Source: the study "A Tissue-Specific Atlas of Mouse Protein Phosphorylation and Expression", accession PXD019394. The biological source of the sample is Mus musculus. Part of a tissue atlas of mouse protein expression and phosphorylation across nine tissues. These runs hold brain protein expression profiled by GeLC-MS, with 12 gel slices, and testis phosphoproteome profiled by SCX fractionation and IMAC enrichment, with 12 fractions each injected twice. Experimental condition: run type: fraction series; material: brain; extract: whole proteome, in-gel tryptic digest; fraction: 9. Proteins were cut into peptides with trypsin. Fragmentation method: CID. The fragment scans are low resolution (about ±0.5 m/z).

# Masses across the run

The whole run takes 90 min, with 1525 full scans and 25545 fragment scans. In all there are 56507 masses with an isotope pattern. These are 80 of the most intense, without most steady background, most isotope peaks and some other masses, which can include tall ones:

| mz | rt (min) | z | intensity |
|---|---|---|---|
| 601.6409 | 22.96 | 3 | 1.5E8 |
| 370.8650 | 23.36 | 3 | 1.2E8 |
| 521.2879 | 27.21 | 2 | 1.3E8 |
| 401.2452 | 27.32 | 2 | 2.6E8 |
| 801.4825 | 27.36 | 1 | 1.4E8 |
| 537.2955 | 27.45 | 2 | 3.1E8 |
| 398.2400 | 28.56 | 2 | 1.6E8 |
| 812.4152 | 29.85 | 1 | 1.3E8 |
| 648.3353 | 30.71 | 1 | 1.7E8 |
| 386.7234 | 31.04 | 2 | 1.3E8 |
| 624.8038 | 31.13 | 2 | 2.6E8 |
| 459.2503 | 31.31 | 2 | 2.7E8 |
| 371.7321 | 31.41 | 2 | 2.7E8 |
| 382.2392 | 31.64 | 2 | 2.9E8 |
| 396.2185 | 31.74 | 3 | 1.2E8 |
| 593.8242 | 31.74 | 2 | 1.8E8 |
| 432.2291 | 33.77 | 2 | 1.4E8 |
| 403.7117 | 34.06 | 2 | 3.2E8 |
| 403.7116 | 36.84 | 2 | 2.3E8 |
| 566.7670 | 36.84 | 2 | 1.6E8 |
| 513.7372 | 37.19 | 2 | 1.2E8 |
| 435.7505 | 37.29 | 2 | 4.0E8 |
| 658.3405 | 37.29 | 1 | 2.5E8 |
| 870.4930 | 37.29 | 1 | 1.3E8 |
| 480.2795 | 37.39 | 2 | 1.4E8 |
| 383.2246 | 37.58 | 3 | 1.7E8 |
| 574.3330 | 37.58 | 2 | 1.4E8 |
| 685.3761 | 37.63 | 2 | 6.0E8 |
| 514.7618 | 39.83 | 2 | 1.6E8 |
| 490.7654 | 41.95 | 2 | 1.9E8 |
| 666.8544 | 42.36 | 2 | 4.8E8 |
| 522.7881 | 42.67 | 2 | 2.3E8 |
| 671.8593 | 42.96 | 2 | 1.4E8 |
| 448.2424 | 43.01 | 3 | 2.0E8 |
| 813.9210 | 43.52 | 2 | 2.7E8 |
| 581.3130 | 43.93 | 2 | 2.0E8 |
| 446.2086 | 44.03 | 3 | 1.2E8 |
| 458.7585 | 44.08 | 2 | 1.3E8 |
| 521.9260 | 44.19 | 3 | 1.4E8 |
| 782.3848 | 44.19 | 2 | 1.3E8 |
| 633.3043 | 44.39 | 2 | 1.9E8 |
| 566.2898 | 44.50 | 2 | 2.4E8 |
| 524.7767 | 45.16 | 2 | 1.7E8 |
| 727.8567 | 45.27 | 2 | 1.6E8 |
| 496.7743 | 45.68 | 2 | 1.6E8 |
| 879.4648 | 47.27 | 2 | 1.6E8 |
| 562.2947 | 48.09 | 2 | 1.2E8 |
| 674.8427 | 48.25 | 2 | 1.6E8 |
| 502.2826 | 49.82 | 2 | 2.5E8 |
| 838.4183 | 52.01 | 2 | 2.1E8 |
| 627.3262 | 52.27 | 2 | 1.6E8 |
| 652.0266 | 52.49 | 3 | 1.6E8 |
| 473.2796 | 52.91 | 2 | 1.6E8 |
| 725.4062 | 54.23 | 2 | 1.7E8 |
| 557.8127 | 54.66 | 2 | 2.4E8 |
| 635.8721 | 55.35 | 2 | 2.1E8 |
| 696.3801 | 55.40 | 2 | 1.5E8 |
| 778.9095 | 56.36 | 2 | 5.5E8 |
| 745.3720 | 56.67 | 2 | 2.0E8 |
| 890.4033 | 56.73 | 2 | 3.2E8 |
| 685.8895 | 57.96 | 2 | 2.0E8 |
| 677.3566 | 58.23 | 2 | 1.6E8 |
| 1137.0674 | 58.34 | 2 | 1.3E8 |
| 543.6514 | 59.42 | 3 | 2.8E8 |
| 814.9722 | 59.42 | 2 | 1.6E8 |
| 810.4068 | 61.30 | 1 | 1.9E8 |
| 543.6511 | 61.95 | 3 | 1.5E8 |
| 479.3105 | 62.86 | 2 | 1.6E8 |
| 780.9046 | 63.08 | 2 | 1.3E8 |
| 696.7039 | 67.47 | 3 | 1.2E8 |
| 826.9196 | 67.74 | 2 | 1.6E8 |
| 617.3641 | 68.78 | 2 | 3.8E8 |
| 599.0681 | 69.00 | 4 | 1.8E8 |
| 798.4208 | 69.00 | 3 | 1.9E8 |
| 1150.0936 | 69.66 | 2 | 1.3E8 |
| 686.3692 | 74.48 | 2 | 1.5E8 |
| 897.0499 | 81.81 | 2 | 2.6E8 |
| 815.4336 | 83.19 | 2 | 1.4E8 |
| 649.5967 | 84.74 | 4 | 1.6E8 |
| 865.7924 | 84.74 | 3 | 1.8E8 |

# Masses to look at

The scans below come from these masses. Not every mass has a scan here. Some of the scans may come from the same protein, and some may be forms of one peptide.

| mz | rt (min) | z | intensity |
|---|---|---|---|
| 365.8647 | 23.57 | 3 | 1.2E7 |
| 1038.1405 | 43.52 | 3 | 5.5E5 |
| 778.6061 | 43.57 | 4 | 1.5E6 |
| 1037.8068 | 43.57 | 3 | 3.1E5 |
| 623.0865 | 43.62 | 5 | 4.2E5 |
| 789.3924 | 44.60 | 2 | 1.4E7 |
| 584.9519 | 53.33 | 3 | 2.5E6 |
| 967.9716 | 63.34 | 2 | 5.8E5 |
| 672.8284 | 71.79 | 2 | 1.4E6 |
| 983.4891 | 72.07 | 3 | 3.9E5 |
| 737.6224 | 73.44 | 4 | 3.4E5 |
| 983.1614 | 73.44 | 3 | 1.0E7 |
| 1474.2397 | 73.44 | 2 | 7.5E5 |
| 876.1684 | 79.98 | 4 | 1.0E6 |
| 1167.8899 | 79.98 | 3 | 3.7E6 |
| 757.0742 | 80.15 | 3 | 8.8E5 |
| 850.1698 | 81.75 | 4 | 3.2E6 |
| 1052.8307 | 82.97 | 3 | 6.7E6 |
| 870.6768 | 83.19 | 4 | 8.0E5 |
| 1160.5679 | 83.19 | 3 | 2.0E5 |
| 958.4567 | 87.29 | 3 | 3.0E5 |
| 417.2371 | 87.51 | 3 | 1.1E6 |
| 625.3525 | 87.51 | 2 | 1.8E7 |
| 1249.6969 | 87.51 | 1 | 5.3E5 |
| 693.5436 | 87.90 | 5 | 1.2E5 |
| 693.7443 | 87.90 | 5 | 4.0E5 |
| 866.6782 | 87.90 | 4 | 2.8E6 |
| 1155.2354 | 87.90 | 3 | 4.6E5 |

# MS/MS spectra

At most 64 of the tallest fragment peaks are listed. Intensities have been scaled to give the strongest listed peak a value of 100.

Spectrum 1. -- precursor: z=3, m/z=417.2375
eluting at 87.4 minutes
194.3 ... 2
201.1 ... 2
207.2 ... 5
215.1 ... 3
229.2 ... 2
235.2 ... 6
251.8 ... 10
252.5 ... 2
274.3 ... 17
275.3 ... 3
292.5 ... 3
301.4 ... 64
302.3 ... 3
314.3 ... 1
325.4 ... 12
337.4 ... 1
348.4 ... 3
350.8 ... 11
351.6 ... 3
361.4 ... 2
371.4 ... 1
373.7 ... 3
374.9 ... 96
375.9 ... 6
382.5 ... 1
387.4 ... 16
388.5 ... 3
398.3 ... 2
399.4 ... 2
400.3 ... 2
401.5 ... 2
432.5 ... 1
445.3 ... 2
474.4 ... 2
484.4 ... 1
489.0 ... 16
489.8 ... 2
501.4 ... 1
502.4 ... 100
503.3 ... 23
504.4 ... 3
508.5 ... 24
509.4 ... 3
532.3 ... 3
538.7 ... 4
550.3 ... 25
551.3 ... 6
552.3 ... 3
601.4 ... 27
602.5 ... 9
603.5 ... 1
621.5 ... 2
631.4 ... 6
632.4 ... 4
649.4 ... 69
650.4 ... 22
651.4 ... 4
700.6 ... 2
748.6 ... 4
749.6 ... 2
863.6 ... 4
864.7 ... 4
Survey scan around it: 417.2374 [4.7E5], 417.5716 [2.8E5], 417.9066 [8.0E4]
First choice: SFLAMVVDIVR (confident)
From: Pyridoxal kinase (Pdxk, Q8K183)
Annotated peaks: 502.4 y4; 374.9 b7(2+); 649.4 b6; 301.4 y5(2+); 601.4 y5; 550.3 b5; 508.5 y9(2+); 503.3 y4 isotope; 650.4 b6 isotope; 274.3 y2; 387.4 y3; 489.0 b9(2+); 325.4 b6(2+); 350.8 y6(2+); 251.8 y4(2+); 602.5 y5 isotope; 631.4 b6-18; 551.3 b5 isotope; 235.2 b2; 207.2 a2; 748.6 b7; 863.6 b8; 348.4 b3; 388.5 y3 isotope; 700.6 y6; 194.3 y3(2+); 749.6 b7 isotope

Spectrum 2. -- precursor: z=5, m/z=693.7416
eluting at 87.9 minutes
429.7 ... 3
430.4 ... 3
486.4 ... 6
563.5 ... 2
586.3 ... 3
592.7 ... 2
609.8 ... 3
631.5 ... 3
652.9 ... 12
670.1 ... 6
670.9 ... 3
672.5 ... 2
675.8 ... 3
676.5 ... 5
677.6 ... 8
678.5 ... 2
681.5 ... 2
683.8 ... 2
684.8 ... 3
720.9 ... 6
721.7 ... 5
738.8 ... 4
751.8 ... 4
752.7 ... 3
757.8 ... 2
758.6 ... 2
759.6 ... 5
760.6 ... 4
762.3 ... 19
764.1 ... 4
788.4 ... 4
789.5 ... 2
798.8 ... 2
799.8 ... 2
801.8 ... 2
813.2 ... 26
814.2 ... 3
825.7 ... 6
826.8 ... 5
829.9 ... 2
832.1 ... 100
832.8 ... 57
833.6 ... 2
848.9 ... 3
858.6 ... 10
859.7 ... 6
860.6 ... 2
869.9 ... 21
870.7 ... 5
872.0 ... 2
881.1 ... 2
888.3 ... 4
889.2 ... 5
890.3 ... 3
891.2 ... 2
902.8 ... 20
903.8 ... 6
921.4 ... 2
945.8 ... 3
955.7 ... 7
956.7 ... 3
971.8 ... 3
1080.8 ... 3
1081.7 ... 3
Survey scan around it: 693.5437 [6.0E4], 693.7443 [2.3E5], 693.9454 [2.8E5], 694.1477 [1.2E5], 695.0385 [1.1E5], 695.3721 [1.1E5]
First choice: AAMFPLQVLGFEVDAVNSVQFSN(deam)HTGYAHWK (possible); alternatively AAMFPLQVLGFEVDAVNSVQ(deam)FSNHTGYAHWK (unlikely); alternatively AAMFPLQVLGFEVDAVNSVQFSNHTGYAHWK isolated at M+1 (unlikely); alternatively AAMFPLQVLGFEVDAVN(deam)SVQFSNHTGYAHWK (unlikely)
From: Pyridoxal kinase (Pdxk, Q8K183), if the peptide is right
Annotated peaks for the first candidate: 832.1 y14(2+) or y22(3+); 813.2 y21(3+); 869.9 y23(3+); 902.8 y24(3+); 652.9 b12(2+); 858.6 b8; 859.7 b8 isotope; 631.5 b6

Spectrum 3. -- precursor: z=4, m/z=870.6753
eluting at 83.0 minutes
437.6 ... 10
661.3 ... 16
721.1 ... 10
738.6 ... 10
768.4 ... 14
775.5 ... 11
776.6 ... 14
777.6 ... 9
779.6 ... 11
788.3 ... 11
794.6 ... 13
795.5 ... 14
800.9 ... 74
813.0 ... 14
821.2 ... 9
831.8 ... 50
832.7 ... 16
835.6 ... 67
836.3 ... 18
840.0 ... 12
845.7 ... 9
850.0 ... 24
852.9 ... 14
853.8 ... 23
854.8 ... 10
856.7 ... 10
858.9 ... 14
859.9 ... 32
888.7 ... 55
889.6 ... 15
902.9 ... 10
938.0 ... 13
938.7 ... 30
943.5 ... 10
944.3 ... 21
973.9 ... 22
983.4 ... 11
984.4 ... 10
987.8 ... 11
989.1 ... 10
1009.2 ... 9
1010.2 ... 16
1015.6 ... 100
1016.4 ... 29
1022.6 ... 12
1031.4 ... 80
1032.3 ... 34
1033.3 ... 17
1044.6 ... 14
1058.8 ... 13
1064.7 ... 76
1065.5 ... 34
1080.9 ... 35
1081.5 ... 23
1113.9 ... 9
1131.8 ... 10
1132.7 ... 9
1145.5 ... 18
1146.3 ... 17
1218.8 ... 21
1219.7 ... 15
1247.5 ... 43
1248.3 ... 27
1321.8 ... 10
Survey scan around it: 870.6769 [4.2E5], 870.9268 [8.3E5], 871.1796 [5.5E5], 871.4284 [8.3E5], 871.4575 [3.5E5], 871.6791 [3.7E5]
First choice: AAM(ox)FPLQVLGFEVDAVNSVQFSNHTGYAHWK (probable)
From: Pyridoxal kinase (Pdxk, Q8K183)
Annotated peaks: 1015.6 y27(3+); 1031.4 y18(2+); 1064.7 y28(3+); 888.7 y15(2+); 831.8 y22(3+) or y14(2+); 1247.5 y22(2+); 1080.9 y19(2+); 973.9 y17(2+); 1218.8 y21(2+); 1044.6 b10; 852.9 b16(2+); 813.0 y21(3+); 938.0 y16(2+); 794.6 b15-18(2+); 775.5 b7; 1131.8 b21-18(2+); 738.6 y12(2+)

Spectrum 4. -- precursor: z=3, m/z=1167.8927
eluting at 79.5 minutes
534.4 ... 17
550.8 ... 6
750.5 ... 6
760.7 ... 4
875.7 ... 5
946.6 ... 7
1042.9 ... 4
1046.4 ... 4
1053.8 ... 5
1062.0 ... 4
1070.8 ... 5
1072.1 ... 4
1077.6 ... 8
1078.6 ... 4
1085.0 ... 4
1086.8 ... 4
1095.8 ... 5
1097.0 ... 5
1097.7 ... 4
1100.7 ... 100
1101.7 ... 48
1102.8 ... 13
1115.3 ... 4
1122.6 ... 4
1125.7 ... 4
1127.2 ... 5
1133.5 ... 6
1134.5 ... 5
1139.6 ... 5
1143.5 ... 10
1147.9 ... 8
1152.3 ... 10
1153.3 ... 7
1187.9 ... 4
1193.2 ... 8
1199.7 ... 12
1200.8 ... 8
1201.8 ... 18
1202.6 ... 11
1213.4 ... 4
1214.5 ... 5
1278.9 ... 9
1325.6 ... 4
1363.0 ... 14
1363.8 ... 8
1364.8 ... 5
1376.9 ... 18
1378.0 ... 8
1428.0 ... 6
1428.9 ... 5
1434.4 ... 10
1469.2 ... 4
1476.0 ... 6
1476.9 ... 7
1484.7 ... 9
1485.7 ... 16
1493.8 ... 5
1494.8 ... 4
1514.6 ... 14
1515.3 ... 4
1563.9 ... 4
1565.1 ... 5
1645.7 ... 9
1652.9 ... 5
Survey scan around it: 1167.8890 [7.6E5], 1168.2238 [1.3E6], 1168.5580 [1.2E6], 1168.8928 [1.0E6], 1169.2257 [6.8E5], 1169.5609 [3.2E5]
First choice: LVYVC(cam)DPVMGDKWN(deam)GEGSMYVPQDLLPVYR (probable)
From: Pyridoxal kinase (Pdxk, Q8K183)
Annotated peaks: 1100.7 y9; 1101.7 y9 isotope; 1201.8 b21(2+); 1376.9 y24(2+); 534.4 y4; 1514.6 y26(2+); 1363.0 y11 or b24-18(2+); 1199.7 y10; 1152.3 b20(2+); 1434.4 y25(2+); 1484.7 b26(2+); 1645.7 y28(2+); 1278.9 y22(2+); 1200.8 y10 isotope; 1077.6 b9; 946.6 b8; 1476.9 y12-17; 750.5 b6; 1127.2 y19(2+); 875.7 y7; 1070.8 b19(2+); 1493.8 y12; 1078.6 b9 isotope; 1494.8 y12 isotope; 760.7 y6

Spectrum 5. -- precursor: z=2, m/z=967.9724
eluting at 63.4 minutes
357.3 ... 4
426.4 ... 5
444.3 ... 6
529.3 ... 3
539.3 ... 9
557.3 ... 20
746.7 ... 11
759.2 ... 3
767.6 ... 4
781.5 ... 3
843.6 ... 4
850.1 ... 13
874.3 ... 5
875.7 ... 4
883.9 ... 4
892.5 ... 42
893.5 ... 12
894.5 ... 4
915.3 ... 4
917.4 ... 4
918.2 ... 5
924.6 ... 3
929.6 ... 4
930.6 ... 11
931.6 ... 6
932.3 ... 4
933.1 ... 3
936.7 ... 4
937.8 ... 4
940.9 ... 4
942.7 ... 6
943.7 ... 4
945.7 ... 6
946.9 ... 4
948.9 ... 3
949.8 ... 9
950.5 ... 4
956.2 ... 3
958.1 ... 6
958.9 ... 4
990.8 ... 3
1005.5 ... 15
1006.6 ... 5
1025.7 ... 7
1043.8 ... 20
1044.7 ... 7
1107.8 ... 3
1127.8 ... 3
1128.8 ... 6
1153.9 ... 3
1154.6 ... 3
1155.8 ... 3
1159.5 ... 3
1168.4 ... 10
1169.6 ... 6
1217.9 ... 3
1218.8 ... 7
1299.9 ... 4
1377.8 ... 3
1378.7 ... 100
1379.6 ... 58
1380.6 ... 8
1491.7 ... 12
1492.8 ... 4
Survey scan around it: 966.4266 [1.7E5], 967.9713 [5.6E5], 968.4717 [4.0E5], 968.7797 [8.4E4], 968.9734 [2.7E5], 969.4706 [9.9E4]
First choice: AGDTVIPLYIPQC(pam)GEC(cam)K (unlikely)
From: Alcohol dehydrogenase class-3 (Adh5, P28474), if the peptide is right
Annotated peaks: 1378.7 y11; 1379.6 y11 isotope; 892.5 y7; 557.3 b6; 1043.8 b10; 1005.5 y8; 893.5 y7 isotope; 1491.7 y12; 930.6 b9; 746.7 y12(2+); 1168.4 y9; 539.3 b6-18; 1044.7 b10 isotope; 1025.7 b10-18; 931.6 b9 isotope; 1169.6 y9 isotope; 444.3 b5; 1006.6 y8 isotope; 426.4 b5-18; 874.3 y7-18; 767.6 b8; 1492.8 y12 isotope; 529.3 a6

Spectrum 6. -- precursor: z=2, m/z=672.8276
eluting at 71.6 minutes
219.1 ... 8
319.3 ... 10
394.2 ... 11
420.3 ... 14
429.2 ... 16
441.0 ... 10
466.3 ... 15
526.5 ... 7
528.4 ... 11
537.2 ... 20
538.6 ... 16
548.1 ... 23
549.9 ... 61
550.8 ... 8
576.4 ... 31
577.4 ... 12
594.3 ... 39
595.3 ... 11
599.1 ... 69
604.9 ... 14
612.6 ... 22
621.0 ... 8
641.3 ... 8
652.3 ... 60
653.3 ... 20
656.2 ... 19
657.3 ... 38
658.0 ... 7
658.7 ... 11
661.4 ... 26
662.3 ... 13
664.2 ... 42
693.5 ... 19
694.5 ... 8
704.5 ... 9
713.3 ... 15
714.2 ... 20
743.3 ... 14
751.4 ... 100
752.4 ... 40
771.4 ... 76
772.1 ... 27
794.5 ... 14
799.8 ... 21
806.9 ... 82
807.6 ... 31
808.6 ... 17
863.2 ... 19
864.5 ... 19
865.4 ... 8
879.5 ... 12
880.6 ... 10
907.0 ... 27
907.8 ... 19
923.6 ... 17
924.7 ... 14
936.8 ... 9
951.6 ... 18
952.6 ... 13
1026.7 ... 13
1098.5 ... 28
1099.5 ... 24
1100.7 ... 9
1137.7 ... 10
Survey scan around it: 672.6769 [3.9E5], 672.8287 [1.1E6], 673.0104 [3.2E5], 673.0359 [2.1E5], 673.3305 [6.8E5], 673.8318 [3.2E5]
First choice: VSVNHGVEGDFGK (possible)
From: Zinc finger protein 292 (Zfp292, Q9Z2U2), if the peptide is right
Annotated peaks: 751.4 y7; 652.3 y6; 664.2 precursor-18(2+); 752.4 y7 isotope; 594.3 b6; 576.4 b6-18; 537.2 b5; 653.3 y6 isotope; 693.5 b7; 466.3 y4; 879.5 b9; 577.4 b6-18 isotope; 595.3 b6 isotope; 694.5 b7 isotope

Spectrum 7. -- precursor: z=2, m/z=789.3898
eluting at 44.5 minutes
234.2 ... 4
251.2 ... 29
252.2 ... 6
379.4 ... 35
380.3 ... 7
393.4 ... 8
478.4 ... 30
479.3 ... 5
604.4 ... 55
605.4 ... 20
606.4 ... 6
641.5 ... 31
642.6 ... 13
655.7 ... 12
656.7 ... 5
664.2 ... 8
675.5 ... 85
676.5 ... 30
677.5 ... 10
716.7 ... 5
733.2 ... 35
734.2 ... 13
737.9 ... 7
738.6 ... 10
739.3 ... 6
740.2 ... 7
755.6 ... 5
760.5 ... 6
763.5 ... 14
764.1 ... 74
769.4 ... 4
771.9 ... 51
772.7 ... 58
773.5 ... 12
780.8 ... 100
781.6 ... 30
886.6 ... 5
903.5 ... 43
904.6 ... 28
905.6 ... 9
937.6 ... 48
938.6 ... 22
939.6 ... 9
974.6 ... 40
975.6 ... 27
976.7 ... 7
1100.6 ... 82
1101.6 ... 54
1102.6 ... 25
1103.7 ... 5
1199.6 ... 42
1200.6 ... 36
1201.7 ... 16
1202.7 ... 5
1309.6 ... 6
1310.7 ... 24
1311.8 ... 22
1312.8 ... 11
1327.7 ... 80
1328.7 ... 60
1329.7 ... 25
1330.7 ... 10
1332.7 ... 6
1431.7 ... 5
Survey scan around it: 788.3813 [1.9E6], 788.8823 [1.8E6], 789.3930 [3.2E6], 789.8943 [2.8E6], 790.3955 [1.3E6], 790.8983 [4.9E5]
First choice: LHQVYFDAPSC(pam)VK (likely)
From: Synaptophysin (Syp, Q62277), if the peptide is right
Annotated peaks: 780.8 precursor-18(2+); 675.5 y6; 1100.6 y9; 1327.7 y11; 1328.7 y11 isotope; 604.4 y5; 1101.6 y9 isotope; 937.6 y8; 903.5 b7; 1199.6 y10; 974.6 b8; 1200.6 y10 isotope; 379.4 b3; 733.2 y12(2+); 641.5 b5; 478.4 b4; 676.5 y6 isotope; 251.2 b2; 904.6 b7 isotope; 975.6 b8 isotope; 1310.7 y11-17; 938.6 y8 isotope; 1311.8 y11-17 isotope; 605.4 y5 isotope; 642.6 b5 isotope; 380.3 b3 isotope; 1309.6 y11-18; 760.5 a6; 1332.7 b11; 479.3 b4 isotope; 1431.7 b12; 886.6 b7-17; 234.2 b2-17

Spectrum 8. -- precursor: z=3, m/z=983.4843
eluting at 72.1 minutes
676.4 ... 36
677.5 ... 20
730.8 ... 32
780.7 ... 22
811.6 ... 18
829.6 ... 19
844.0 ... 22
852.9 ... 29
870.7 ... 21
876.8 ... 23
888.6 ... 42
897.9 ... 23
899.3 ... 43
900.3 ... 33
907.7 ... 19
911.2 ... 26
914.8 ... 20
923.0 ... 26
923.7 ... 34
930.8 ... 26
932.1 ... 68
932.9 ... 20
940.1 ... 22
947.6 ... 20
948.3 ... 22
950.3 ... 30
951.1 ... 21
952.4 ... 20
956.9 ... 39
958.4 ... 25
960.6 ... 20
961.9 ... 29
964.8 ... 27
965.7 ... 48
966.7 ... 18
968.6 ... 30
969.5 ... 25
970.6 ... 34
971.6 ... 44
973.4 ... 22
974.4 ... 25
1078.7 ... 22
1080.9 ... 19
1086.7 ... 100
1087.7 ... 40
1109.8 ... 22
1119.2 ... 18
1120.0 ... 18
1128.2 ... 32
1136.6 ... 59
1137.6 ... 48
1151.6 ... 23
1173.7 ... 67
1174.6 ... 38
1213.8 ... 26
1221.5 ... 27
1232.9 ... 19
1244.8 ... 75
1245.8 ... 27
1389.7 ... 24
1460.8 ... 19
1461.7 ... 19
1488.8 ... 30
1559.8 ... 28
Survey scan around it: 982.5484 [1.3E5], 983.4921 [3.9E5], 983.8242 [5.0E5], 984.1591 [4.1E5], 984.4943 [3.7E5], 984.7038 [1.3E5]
First choice: LHLQSTDYGNFLAN(deam)EASPLTVSVIDDK (probable)
From: V-type proton ATPase subunit d 1 (Atp6v0d1, P51863)
Annotated peaks: 1086.7 y10; 1244.8 y12; 932.1 b17(2+); 1173.7 y11; 971.6 b18-18(2+) or y9-18; 888.6 b16(2+); 1174.6 y11 isotope; 676.4 y6; 730.8 b13(2+); 1128.2 b21-18(2+); 1488.8 y14; 852.9 b15(2+); 1559.8 y15; 1245.8 y12 isotope; 923.0 b17-18(2+); 1389.7 b12; 844.0 b15-18(2+); 780.7 y15(2+); 1078.7 b20-18(2+); 677.5 y6 isotope; 1461.7 b13 isotope; 1460.8 b13

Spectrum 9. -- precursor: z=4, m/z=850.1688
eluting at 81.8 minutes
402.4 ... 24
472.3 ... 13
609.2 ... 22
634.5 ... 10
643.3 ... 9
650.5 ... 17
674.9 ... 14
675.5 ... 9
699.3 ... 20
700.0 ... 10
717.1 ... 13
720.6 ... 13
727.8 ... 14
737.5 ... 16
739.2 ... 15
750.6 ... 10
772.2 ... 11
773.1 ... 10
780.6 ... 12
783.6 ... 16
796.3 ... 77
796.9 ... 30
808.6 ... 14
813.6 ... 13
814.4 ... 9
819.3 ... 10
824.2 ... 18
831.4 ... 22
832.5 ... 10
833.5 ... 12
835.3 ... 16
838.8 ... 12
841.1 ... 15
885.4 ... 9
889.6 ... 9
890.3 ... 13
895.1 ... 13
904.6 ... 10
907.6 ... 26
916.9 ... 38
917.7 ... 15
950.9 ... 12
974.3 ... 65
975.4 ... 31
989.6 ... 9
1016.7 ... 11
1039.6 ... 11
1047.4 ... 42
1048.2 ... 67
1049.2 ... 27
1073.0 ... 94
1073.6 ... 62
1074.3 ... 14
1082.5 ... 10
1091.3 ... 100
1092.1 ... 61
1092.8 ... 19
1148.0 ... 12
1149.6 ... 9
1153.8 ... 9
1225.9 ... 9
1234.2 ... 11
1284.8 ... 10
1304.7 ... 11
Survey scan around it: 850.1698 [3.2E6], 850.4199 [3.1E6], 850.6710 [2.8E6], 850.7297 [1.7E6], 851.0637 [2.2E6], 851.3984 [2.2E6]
First choice: IKVDEFVTGNLSFDQIN(deam)QAFDLMHSGDSIR (unlikely); alternatively IKVDEFVTGNLSFDQINQ(deam)AFDLMHSGDSIR (unlikely); alternatively IKVDEFVTGNLSFDQ(deam)INQAFDLMHSGDSIR (unlikely)
From: Alcohol dehydrogenase class-3 (Adh5, P28474), if the peptide is right
Annotated peaks for the first candidate: 1091.3 y19(2+); 796.3 y14(2+); 1048.2 y18(2+); 974.3 y17(2+); 916.9 y16(2+); 831.4 b7; 783.6 b14(2+); 674.9 y12(2+); 472.3 y4-18; 895.1 b16-18(2+); 1148.0 y20(2+); 832.5 b7 isotope; 634.5 y6; 989.6 b9

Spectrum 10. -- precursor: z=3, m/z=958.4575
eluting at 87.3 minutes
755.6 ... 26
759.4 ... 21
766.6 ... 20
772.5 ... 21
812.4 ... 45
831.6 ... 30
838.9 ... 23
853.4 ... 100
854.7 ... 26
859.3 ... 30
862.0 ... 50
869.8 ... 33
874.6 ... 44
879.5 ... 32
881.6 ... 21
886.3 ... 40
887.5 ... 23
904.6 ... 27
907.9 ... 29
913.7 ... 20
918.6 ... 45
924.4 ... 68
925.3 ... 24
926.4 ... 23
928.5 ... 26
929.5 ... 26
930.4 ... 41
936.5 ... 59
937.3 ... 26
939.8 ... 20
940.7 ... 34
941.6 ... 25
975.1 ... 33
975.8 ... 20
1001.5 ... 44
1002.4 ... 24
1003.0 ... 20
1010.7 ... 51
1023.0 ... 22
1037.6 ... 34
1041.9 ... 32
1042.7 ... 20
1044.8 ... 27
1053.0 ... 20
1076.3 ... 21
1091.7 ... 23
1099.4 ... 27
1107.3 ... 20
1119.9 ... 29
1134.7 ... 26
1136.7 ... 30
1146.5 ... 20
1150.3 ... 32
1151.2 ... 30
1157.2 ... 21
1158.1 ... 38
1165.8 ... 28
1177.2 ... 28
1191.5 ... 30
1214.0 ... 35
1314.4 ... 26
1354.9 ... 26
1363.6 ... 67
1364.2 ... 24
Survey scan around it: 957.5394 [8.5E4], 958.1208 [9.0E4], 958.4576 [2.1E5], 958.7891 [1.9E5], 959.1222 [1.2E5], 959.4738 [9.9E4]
First choice: EYGGTAGELDTASWNAVLLASEEDFVK isolated at M+1 (probable)
From: Alpha-tocopherol transfer protein-like (Ttpal, Q9D3D0)
Annotated peaks: 853.4 y7; 924.4 y8; 1363.6 b26(2+); 1010.7 b20(2+); 862.0 b17(2+); 918.6 b18(2+); 812.4 b16(2+); 1037.6 y9; 940.7 y17(2+); 975.1 b19(2+); 1150.3 y10; 854.7 y15(2+); 925.3 y8 isotope; 1076.3 b11-18

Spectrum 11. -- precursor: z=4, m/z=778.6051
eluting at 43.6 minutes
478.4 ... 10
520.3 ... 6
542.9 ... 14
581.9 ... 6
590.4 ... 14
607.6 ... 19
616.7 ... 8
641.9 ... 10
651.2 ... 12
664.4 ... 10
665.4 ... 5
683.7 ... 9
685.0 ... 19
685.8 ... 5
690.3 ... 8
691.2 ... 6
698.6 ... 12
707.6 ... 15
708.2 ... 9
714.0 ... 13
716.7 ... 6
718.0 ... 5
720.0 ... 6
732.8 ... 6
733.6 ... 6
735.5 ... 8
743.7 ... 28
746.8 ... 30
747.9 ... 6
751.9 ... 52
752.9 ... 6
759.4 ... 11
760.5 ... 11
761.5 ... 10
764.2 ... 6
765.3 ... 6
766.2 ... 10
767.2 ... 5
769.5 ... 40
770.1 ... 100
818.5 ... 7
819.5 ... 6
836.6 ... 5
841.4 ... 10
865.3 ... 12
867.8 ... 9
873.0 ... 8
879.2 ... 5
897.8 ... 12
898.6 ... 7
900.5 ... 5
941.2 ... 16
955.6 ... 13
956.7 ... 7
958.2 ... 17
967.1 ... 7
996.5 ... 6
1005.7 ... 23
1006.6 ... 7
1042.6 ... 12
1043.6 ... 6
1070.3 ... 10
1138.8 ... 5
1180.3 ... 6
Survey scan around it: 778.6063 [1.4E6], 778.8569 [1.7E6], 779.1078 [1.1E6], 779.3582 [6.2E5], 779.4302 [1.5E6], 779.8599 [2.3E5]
First choice: EPERPVQHEESIEGEADHSGYAGEVGFR (confident)
From: Ubiquitin recognition factor in ER-associated degradation protein 1 (Ufd1, P70362)
Annotated peaks: 1005.7 y19(2+); 958.2 b17-18(2+); 941.2 y18(2+); 590.4 y5-17 or y11(2+); 714.0 y20(3+) or b19-18(3+); 955.6 y9; 1042.6 y10; 897.8 y17(2+); 1070.3 y20(2+) or b19-18(2+); 664.4 y6; 478.4 y4; 683.7 y13(2+); 867.8 y24(3+); 616.7 b10(2+); 735.5 y7; 818.5 b7-18; 967.1 b17(2+); 1043.6 y10 isotope; 1138.8 y21(2+); 665.4 y6 isotope; 836.6 b7

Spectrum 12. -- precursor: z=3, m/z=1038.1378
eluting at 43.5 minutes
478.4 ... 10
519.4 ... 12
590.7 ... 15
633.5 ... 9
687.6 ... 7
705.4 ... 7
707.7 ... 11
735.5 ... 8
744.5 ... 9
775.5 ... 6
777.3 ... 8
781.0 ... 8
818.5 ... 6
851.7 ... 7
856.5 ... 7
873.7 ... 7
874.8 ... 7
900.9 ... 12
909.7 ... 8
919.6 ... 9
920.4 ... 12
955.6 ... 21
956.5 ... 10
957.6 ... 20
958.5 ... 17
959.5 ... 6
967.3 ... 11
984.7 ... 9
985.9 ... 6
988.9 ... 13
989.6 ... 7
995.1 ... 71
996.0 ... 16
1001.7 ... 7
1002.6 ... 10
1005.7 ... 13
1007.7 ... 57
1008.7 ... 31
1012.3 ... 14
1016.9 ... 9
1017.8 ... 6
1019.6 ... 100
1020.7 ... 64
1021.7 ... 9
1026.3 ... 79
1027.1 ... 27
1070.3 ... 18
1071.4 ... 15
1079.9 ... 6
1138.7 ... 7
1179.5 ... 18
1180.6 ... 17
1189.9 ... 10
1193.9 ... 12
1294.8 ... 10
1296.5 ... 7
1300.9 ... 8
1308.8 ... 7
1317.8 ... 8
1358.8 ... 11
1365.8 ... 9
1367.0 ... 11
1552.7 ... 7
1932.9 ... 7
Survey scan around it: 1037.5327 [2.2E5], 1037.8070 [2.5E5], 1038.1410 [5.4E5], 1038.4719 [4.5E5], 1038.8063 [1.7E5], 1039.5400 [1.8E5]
First choice: EPERPVQHEESIEGEADHSGYAGEVGFR isolated at M+1 (likely)
From: Ubiquitin recognition factor in ER-associated degradation protein 1 (Ufd1, P70362), if the peptide is right
Annotated peaks: 1026.3 b18-18(2+); 995.1 y27(3+); 955.6 y9; 1179.5 y11; 1070.3 y20(2+) or b19-18(2+); 1005.7 y19(2+); 900.9 b16-17(2+) or b16-18(2+); 967.3 b17(2+); 1367.0 b25(2+); 478.4 y4 or y9(2+); 1294.8 y12; 956.5 y9 isotope; 919.6 y25(3+); 1365.8 y13; 781.0 b13(2+); 1317.8 b24(2+); 909.7 b16(2+); 735.5 y7; 1300.9 y24(2+); 873.7 b15(2+); 1138.7 y21(2+); 1308.8 b24-18(2+); 1932.9 b17; 818.5 b7-18

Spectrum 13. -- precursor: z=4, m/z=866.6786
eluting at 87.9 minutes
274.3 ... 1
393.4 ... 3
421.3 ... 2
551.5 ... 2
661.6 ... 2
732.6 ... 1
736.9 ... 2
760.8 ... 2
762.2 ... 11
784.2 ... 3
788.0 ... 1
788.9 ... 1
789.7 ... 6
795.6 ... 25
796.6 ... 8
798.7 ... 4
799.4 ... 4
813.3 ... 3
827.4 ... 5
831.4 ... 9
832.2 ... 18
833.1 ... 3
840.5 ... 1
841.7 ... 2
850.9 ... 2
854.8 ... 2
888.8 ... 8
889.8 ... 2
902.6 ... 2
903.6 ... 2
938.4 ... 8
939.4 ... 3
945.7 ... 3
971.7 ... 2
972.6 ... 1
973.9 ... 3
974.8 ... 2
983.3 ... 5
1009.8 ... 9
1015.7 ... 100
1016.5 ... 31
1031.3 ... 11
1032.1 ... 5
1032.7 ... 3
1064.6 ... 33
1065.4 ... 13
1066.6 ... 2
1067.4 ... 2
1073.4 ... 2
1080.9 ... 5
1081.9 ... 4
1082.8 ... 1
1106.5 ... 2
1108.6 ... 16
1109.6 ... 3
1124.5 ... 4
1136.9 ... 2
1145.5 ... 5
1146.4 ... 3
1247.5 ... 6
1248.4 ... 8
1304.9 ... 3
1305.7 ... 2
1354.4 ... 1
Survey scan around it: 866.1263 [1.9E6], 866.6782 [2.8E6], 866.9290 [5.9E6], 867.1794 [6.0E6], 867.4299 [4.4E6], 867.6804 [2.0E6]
First choice: AAMFPLQVLGFEVDAVNSVQFSNHTGYAHWK (probable)
From: Pyridoxal kinase (Pdxk, Q8K183)
Annotated peaks: 1064.6 y28(3+); 795.6 b15(2+); 1031.3 y18(2+); 831.4 y14(2+); 945.7 b18(2+); 1304.9 b12; 421.3 b4; 1305.7 b12 isotope

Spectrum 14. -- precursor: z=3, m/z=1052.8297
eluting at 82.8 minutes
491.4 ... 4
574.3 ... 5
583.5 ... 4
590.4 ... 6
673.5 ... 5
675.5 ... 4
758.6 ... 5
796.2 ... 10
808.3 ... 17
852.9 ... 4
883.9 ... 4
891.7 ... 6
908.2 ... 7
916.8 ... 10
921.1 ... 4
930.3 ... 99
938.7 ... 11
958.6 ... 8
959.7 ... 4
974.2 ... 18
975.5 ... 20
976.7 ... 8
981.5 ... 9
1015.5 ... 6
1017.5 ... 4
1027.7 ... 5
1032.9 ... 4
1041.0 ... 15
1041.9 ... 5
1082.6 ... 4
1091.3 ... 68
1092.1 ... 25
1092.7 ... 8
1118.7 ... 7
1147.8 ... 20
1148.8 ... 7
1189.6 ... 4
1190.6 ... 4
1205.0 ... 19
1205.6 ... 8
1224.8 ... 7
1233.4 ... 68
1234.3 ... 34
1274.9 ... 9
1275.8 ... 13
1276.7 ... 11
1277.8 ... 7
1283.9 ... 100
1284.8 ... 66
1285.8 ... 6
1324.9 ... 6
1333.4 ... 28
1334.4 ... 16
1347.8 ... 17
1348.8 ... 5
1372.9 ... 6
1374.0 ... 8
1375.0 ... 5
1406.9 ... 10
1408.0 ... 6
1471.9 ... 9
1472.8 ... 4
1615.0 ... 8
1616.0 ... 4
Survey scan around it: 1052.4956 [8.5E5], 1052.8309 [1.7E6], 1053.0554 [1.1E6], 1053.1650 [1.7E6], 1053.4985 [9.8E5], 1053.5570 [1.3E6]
First choice: VDEFVTGNLSFDQIN(deam)QAFDLMHSGDSIR (possible); alternatively VDEFVTGNLSFDQINQ(deam)AFDLMHSGDSIR (unlikely)
From: Alcohol dehydrogenase class-3 (Adh5, P28474)
Annotated peaks for the first candidate: 1283.9 y23(2+); 1091.3 y19(2+); 1233.4 y22(2+); 1147.8 y20(2+); 975.5 b9; 1205.0 y21(2+); 974.2 y17(2+); 938.7 y25(3+); 796.2 y14(2+); 916.8 y16(2+); 1406.9 y25(2+); 1471.9 y26(2+); 981.5 y26(3+); 976.7 b9 isotope; 1015.5 y9; 590.4 b5; 1082.6 y19-18(2+); 852.9 y15(2+); 491.4 b4

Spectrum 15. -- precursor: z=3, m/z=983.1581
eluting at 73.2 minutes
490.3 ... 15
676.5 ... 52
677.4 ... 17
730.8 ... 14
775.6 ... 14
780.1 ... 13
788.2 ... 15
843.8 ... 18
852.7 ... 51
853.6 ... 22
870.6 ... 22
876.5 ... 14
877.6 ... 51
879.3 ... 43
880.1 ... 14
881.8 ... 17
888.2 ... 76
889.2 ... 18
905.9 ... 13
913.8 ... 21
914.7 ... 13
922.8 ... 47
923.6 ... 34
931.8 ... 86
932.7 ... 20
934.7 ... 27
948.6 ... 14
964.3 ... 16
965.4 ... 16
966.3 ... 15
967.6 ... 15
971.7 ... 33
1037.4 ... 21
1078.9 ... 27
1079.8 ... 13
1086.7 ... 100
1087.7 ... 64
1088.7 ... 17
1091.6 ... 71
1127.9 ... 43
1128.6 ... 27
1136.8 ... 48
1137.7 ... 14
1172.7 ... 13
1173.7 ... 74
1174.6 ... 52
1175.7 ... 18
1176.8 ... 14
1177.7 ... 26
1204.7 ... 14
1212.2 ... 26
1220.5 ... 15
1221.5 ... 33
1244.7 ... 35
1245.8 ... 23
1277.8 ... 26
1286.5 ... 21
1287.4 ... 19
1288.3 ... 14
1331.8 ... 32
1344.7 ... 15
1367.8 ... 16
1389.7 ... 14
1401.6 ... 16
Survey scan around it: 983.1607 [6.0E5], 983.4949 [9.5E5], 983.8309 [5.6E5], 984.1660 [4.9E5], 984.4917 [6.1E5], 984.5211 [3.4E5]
Relative to scan 8, this peptide measures about 0.98 Da lighter. The peaks in common include that scan's b13(2+), b15(2+), b16(2+), b17(2+), y6, y10, y11 and y12.
First choice: LHLQSTDYGNFLANEASPLTVSVIDDK (probable)
From: V-type proton ATPase subunit d 1 (Atp6v0d1, P51863)
Annotated peaks: 1086.7 y10; 931.8 b17(2+); 888.2 b16(2+); 1173.7 y11; 1087.7 y10 isotope; 1174.6 y11 isotope; 676.5 y6; 852.7 b15(2+); 1136.8 b21(2+); 1244.7 y12; 1245.8 y12 isotope; 1286.5 b24(2+); 677.4 y6 isotope; 1401.6 b26(2+); 490.3 y4; 788.2 b14(2+); 876.5 y8; 775.6 y7; 1389.7 b12; 730.8 b13(2+); 780.1 y15(2+)

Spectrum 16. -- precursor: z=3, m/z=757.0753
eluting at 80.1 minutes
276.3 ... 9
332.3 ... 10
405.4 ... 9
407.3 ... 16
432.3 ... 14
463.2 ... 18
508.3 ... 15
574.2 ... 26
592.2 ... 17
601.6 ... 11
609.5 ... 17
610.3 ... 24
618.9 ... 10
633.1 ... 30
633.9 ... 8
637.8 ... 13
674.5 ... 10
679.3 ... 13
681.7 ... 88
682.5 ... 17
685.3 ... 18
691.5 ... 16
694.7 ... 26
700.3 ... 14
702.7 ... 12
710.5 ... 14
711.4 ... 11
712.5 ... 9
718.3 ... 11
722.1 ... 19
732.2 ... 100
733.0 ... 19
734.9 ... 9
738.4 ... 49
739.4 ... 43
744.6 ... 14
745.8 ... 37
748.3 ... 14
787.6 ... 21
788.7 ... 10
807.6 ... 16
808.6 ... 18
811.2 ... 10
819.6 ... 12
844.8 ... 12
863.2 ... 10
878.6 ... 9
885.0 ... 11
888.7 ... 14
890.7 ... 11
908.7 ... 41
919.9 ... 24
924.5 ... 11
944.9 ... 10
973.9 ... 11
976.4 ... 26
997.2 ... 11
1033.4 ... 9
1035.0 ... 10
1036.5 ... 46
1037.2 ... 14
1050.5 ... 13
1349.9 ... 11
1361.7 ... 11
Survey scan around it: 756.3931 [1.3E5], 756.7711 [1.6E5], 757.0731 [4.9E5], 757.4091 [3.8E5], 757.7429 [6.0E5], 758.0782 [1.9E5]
First choice: VVPVADIITPN(deam)QFEAELLSGR (possible); alternatively VVPVADIITPNQ(deam)FEAELLSGR (unlikely)
From: Pyridoxal kinase (Pdxk, Q8K183)
Annotated peaks for the first candidate: 732.2 y13(2+); 681.7 y12(2+); 1036.5 y19(2+); 908.7 b9; 745.8 y7; 633.1 y11(2+); 694.7 b7; 976.4 b18(2+); 919.9 b17(2+); 807.6 b8; 432.3 y4; 1361.7 y12; 890.7 b9-18; 674.5 y6; 863.2 b16(2+)

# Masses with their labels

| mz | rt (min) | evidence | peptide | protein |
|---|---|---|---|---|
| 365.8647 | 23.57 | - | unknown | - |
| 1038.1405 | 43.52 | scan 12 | EPERPVQHEESIEGEADHSGYAGEVGFR isolated at M+1 (uncertain) | Ufd1, if the peptide is right |
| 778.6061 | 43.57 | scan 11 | EPERPVQHEESIEGEADHSGYAGEVGFR | Ufd1 |
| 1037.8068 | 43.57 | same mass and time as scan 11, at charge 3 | EPERPVQHEESIEGEADHSGYAGEVGFR | Ufd1 |
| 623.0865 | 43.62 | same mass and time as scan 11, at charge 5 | EPERPVQHEESIEGEADHSGYAGEVGFR | Ufd1 |
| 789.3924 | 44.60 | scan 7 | LHQVYFDAPSC(pam)VK (uncertain) | Syp, if the peptide is right |
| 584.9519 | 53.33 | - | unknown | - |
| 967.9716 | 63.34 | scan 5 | AGDTVIPLYIPQC(pam)GEC(cam)K (only a guess) | Adh5, if the peptide is right |
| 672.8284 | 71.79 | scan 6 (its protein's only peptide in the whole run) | VSVNHGVEGDFGK (only a guess) | Zfp292, if the peptide is right (rests on one peptide) |
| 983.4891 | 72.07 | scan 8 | LHLQSTDYGNFLAN(deam)EASPLTVSVIDDK | Atp6v0d1 |
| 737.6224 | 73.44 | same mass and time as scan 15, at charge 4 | LHLQSTDYGNFLANEASPLTVSVIDDK | Atp6v0d1 |
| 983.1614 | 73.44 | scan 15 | LHLQSTDYGNFLANEASPLTVSVIDDK | Atp6v0d1 |
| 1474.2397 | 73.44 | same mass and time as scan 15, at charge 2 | LHLQSTDYGNFLANEASPLTVSVIDDK | Atp6v0d1 |
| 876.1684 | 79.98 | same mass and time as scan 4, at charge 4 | LVYVC(cam)DPVMGDKWN(deam)GEGSMYVPQDLLPVYR | Pdxk |
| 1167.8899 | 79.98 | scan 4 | LVYVC(cam)DPVMGDKWN(deam)GEGSMYVPQDLLPVYR | Pdxk |
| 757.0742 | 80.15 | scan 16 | VVPVADIITPN(deam)QFEAELLSGR (site uncertain) | Pdxk |
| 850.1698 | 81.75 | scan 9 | IKVDEFVTGNLSFDQIN(deam)QAFDLMHSGDSIR (only a guess) | Adh5, if the peptide is right |
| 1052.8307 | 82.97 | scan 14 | VDEFVTGNLSFDQIN(deam)QAFDLMHSGDSIR (site uncertain) | Adh5 |
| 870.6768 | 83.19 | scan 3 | AAM(ox)FPLQVLGFEVDAVNSVQFSNHTGYAHWK | Pdxk |
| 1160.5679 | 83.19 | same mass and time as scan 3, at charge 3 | AAM(ox)FPLQVLGFEVDAVNSVQFSNHTGYAHWK | Pdxk |
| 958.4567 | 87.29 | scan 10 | EYGGTAGELDTASWNAVLLASEEDFVK isolated at M+1 | Ttpal |
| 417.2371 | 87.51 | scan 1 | SFLAMVVDIVR | Pdxk |
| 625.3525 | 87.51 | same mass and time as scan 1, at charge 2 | SFLAMVVDIVR | Pdxk |
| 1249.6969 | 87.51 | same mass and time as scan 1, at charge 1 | SFLAMVVDIVR | Pdxk |
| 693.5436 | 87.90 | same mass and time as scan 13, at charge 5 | AAMFPLQVLGFEVDAVNSVQFSNHTGYAHWK | Pdxk |
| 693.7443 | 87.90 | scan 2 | AAMFPLQVLGFEVDAVNSVQFSN(deam)HTGYAHWK (only a guess) | Pdxk, if the peptide is right |
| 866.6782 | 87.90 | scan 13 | AAMFPLQVLGFEVDAVNSVQFSNHTGYAHWK | Pdxk |
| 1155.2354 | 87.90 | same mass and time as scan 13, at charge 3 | AAMFPLQVLGFEVDAVNSVQFSNHTGYAHWK | Pdxk |

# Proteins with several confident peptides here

- Scans 1, 3, 4, 13 and 16: 4 peptides of Pyridoxal kinase (Pdxk, Q8K183). These scans cover residues 23-53, 89-99, 108-137 and 140-160 of its 312 residues. Scan 2 may belong here too.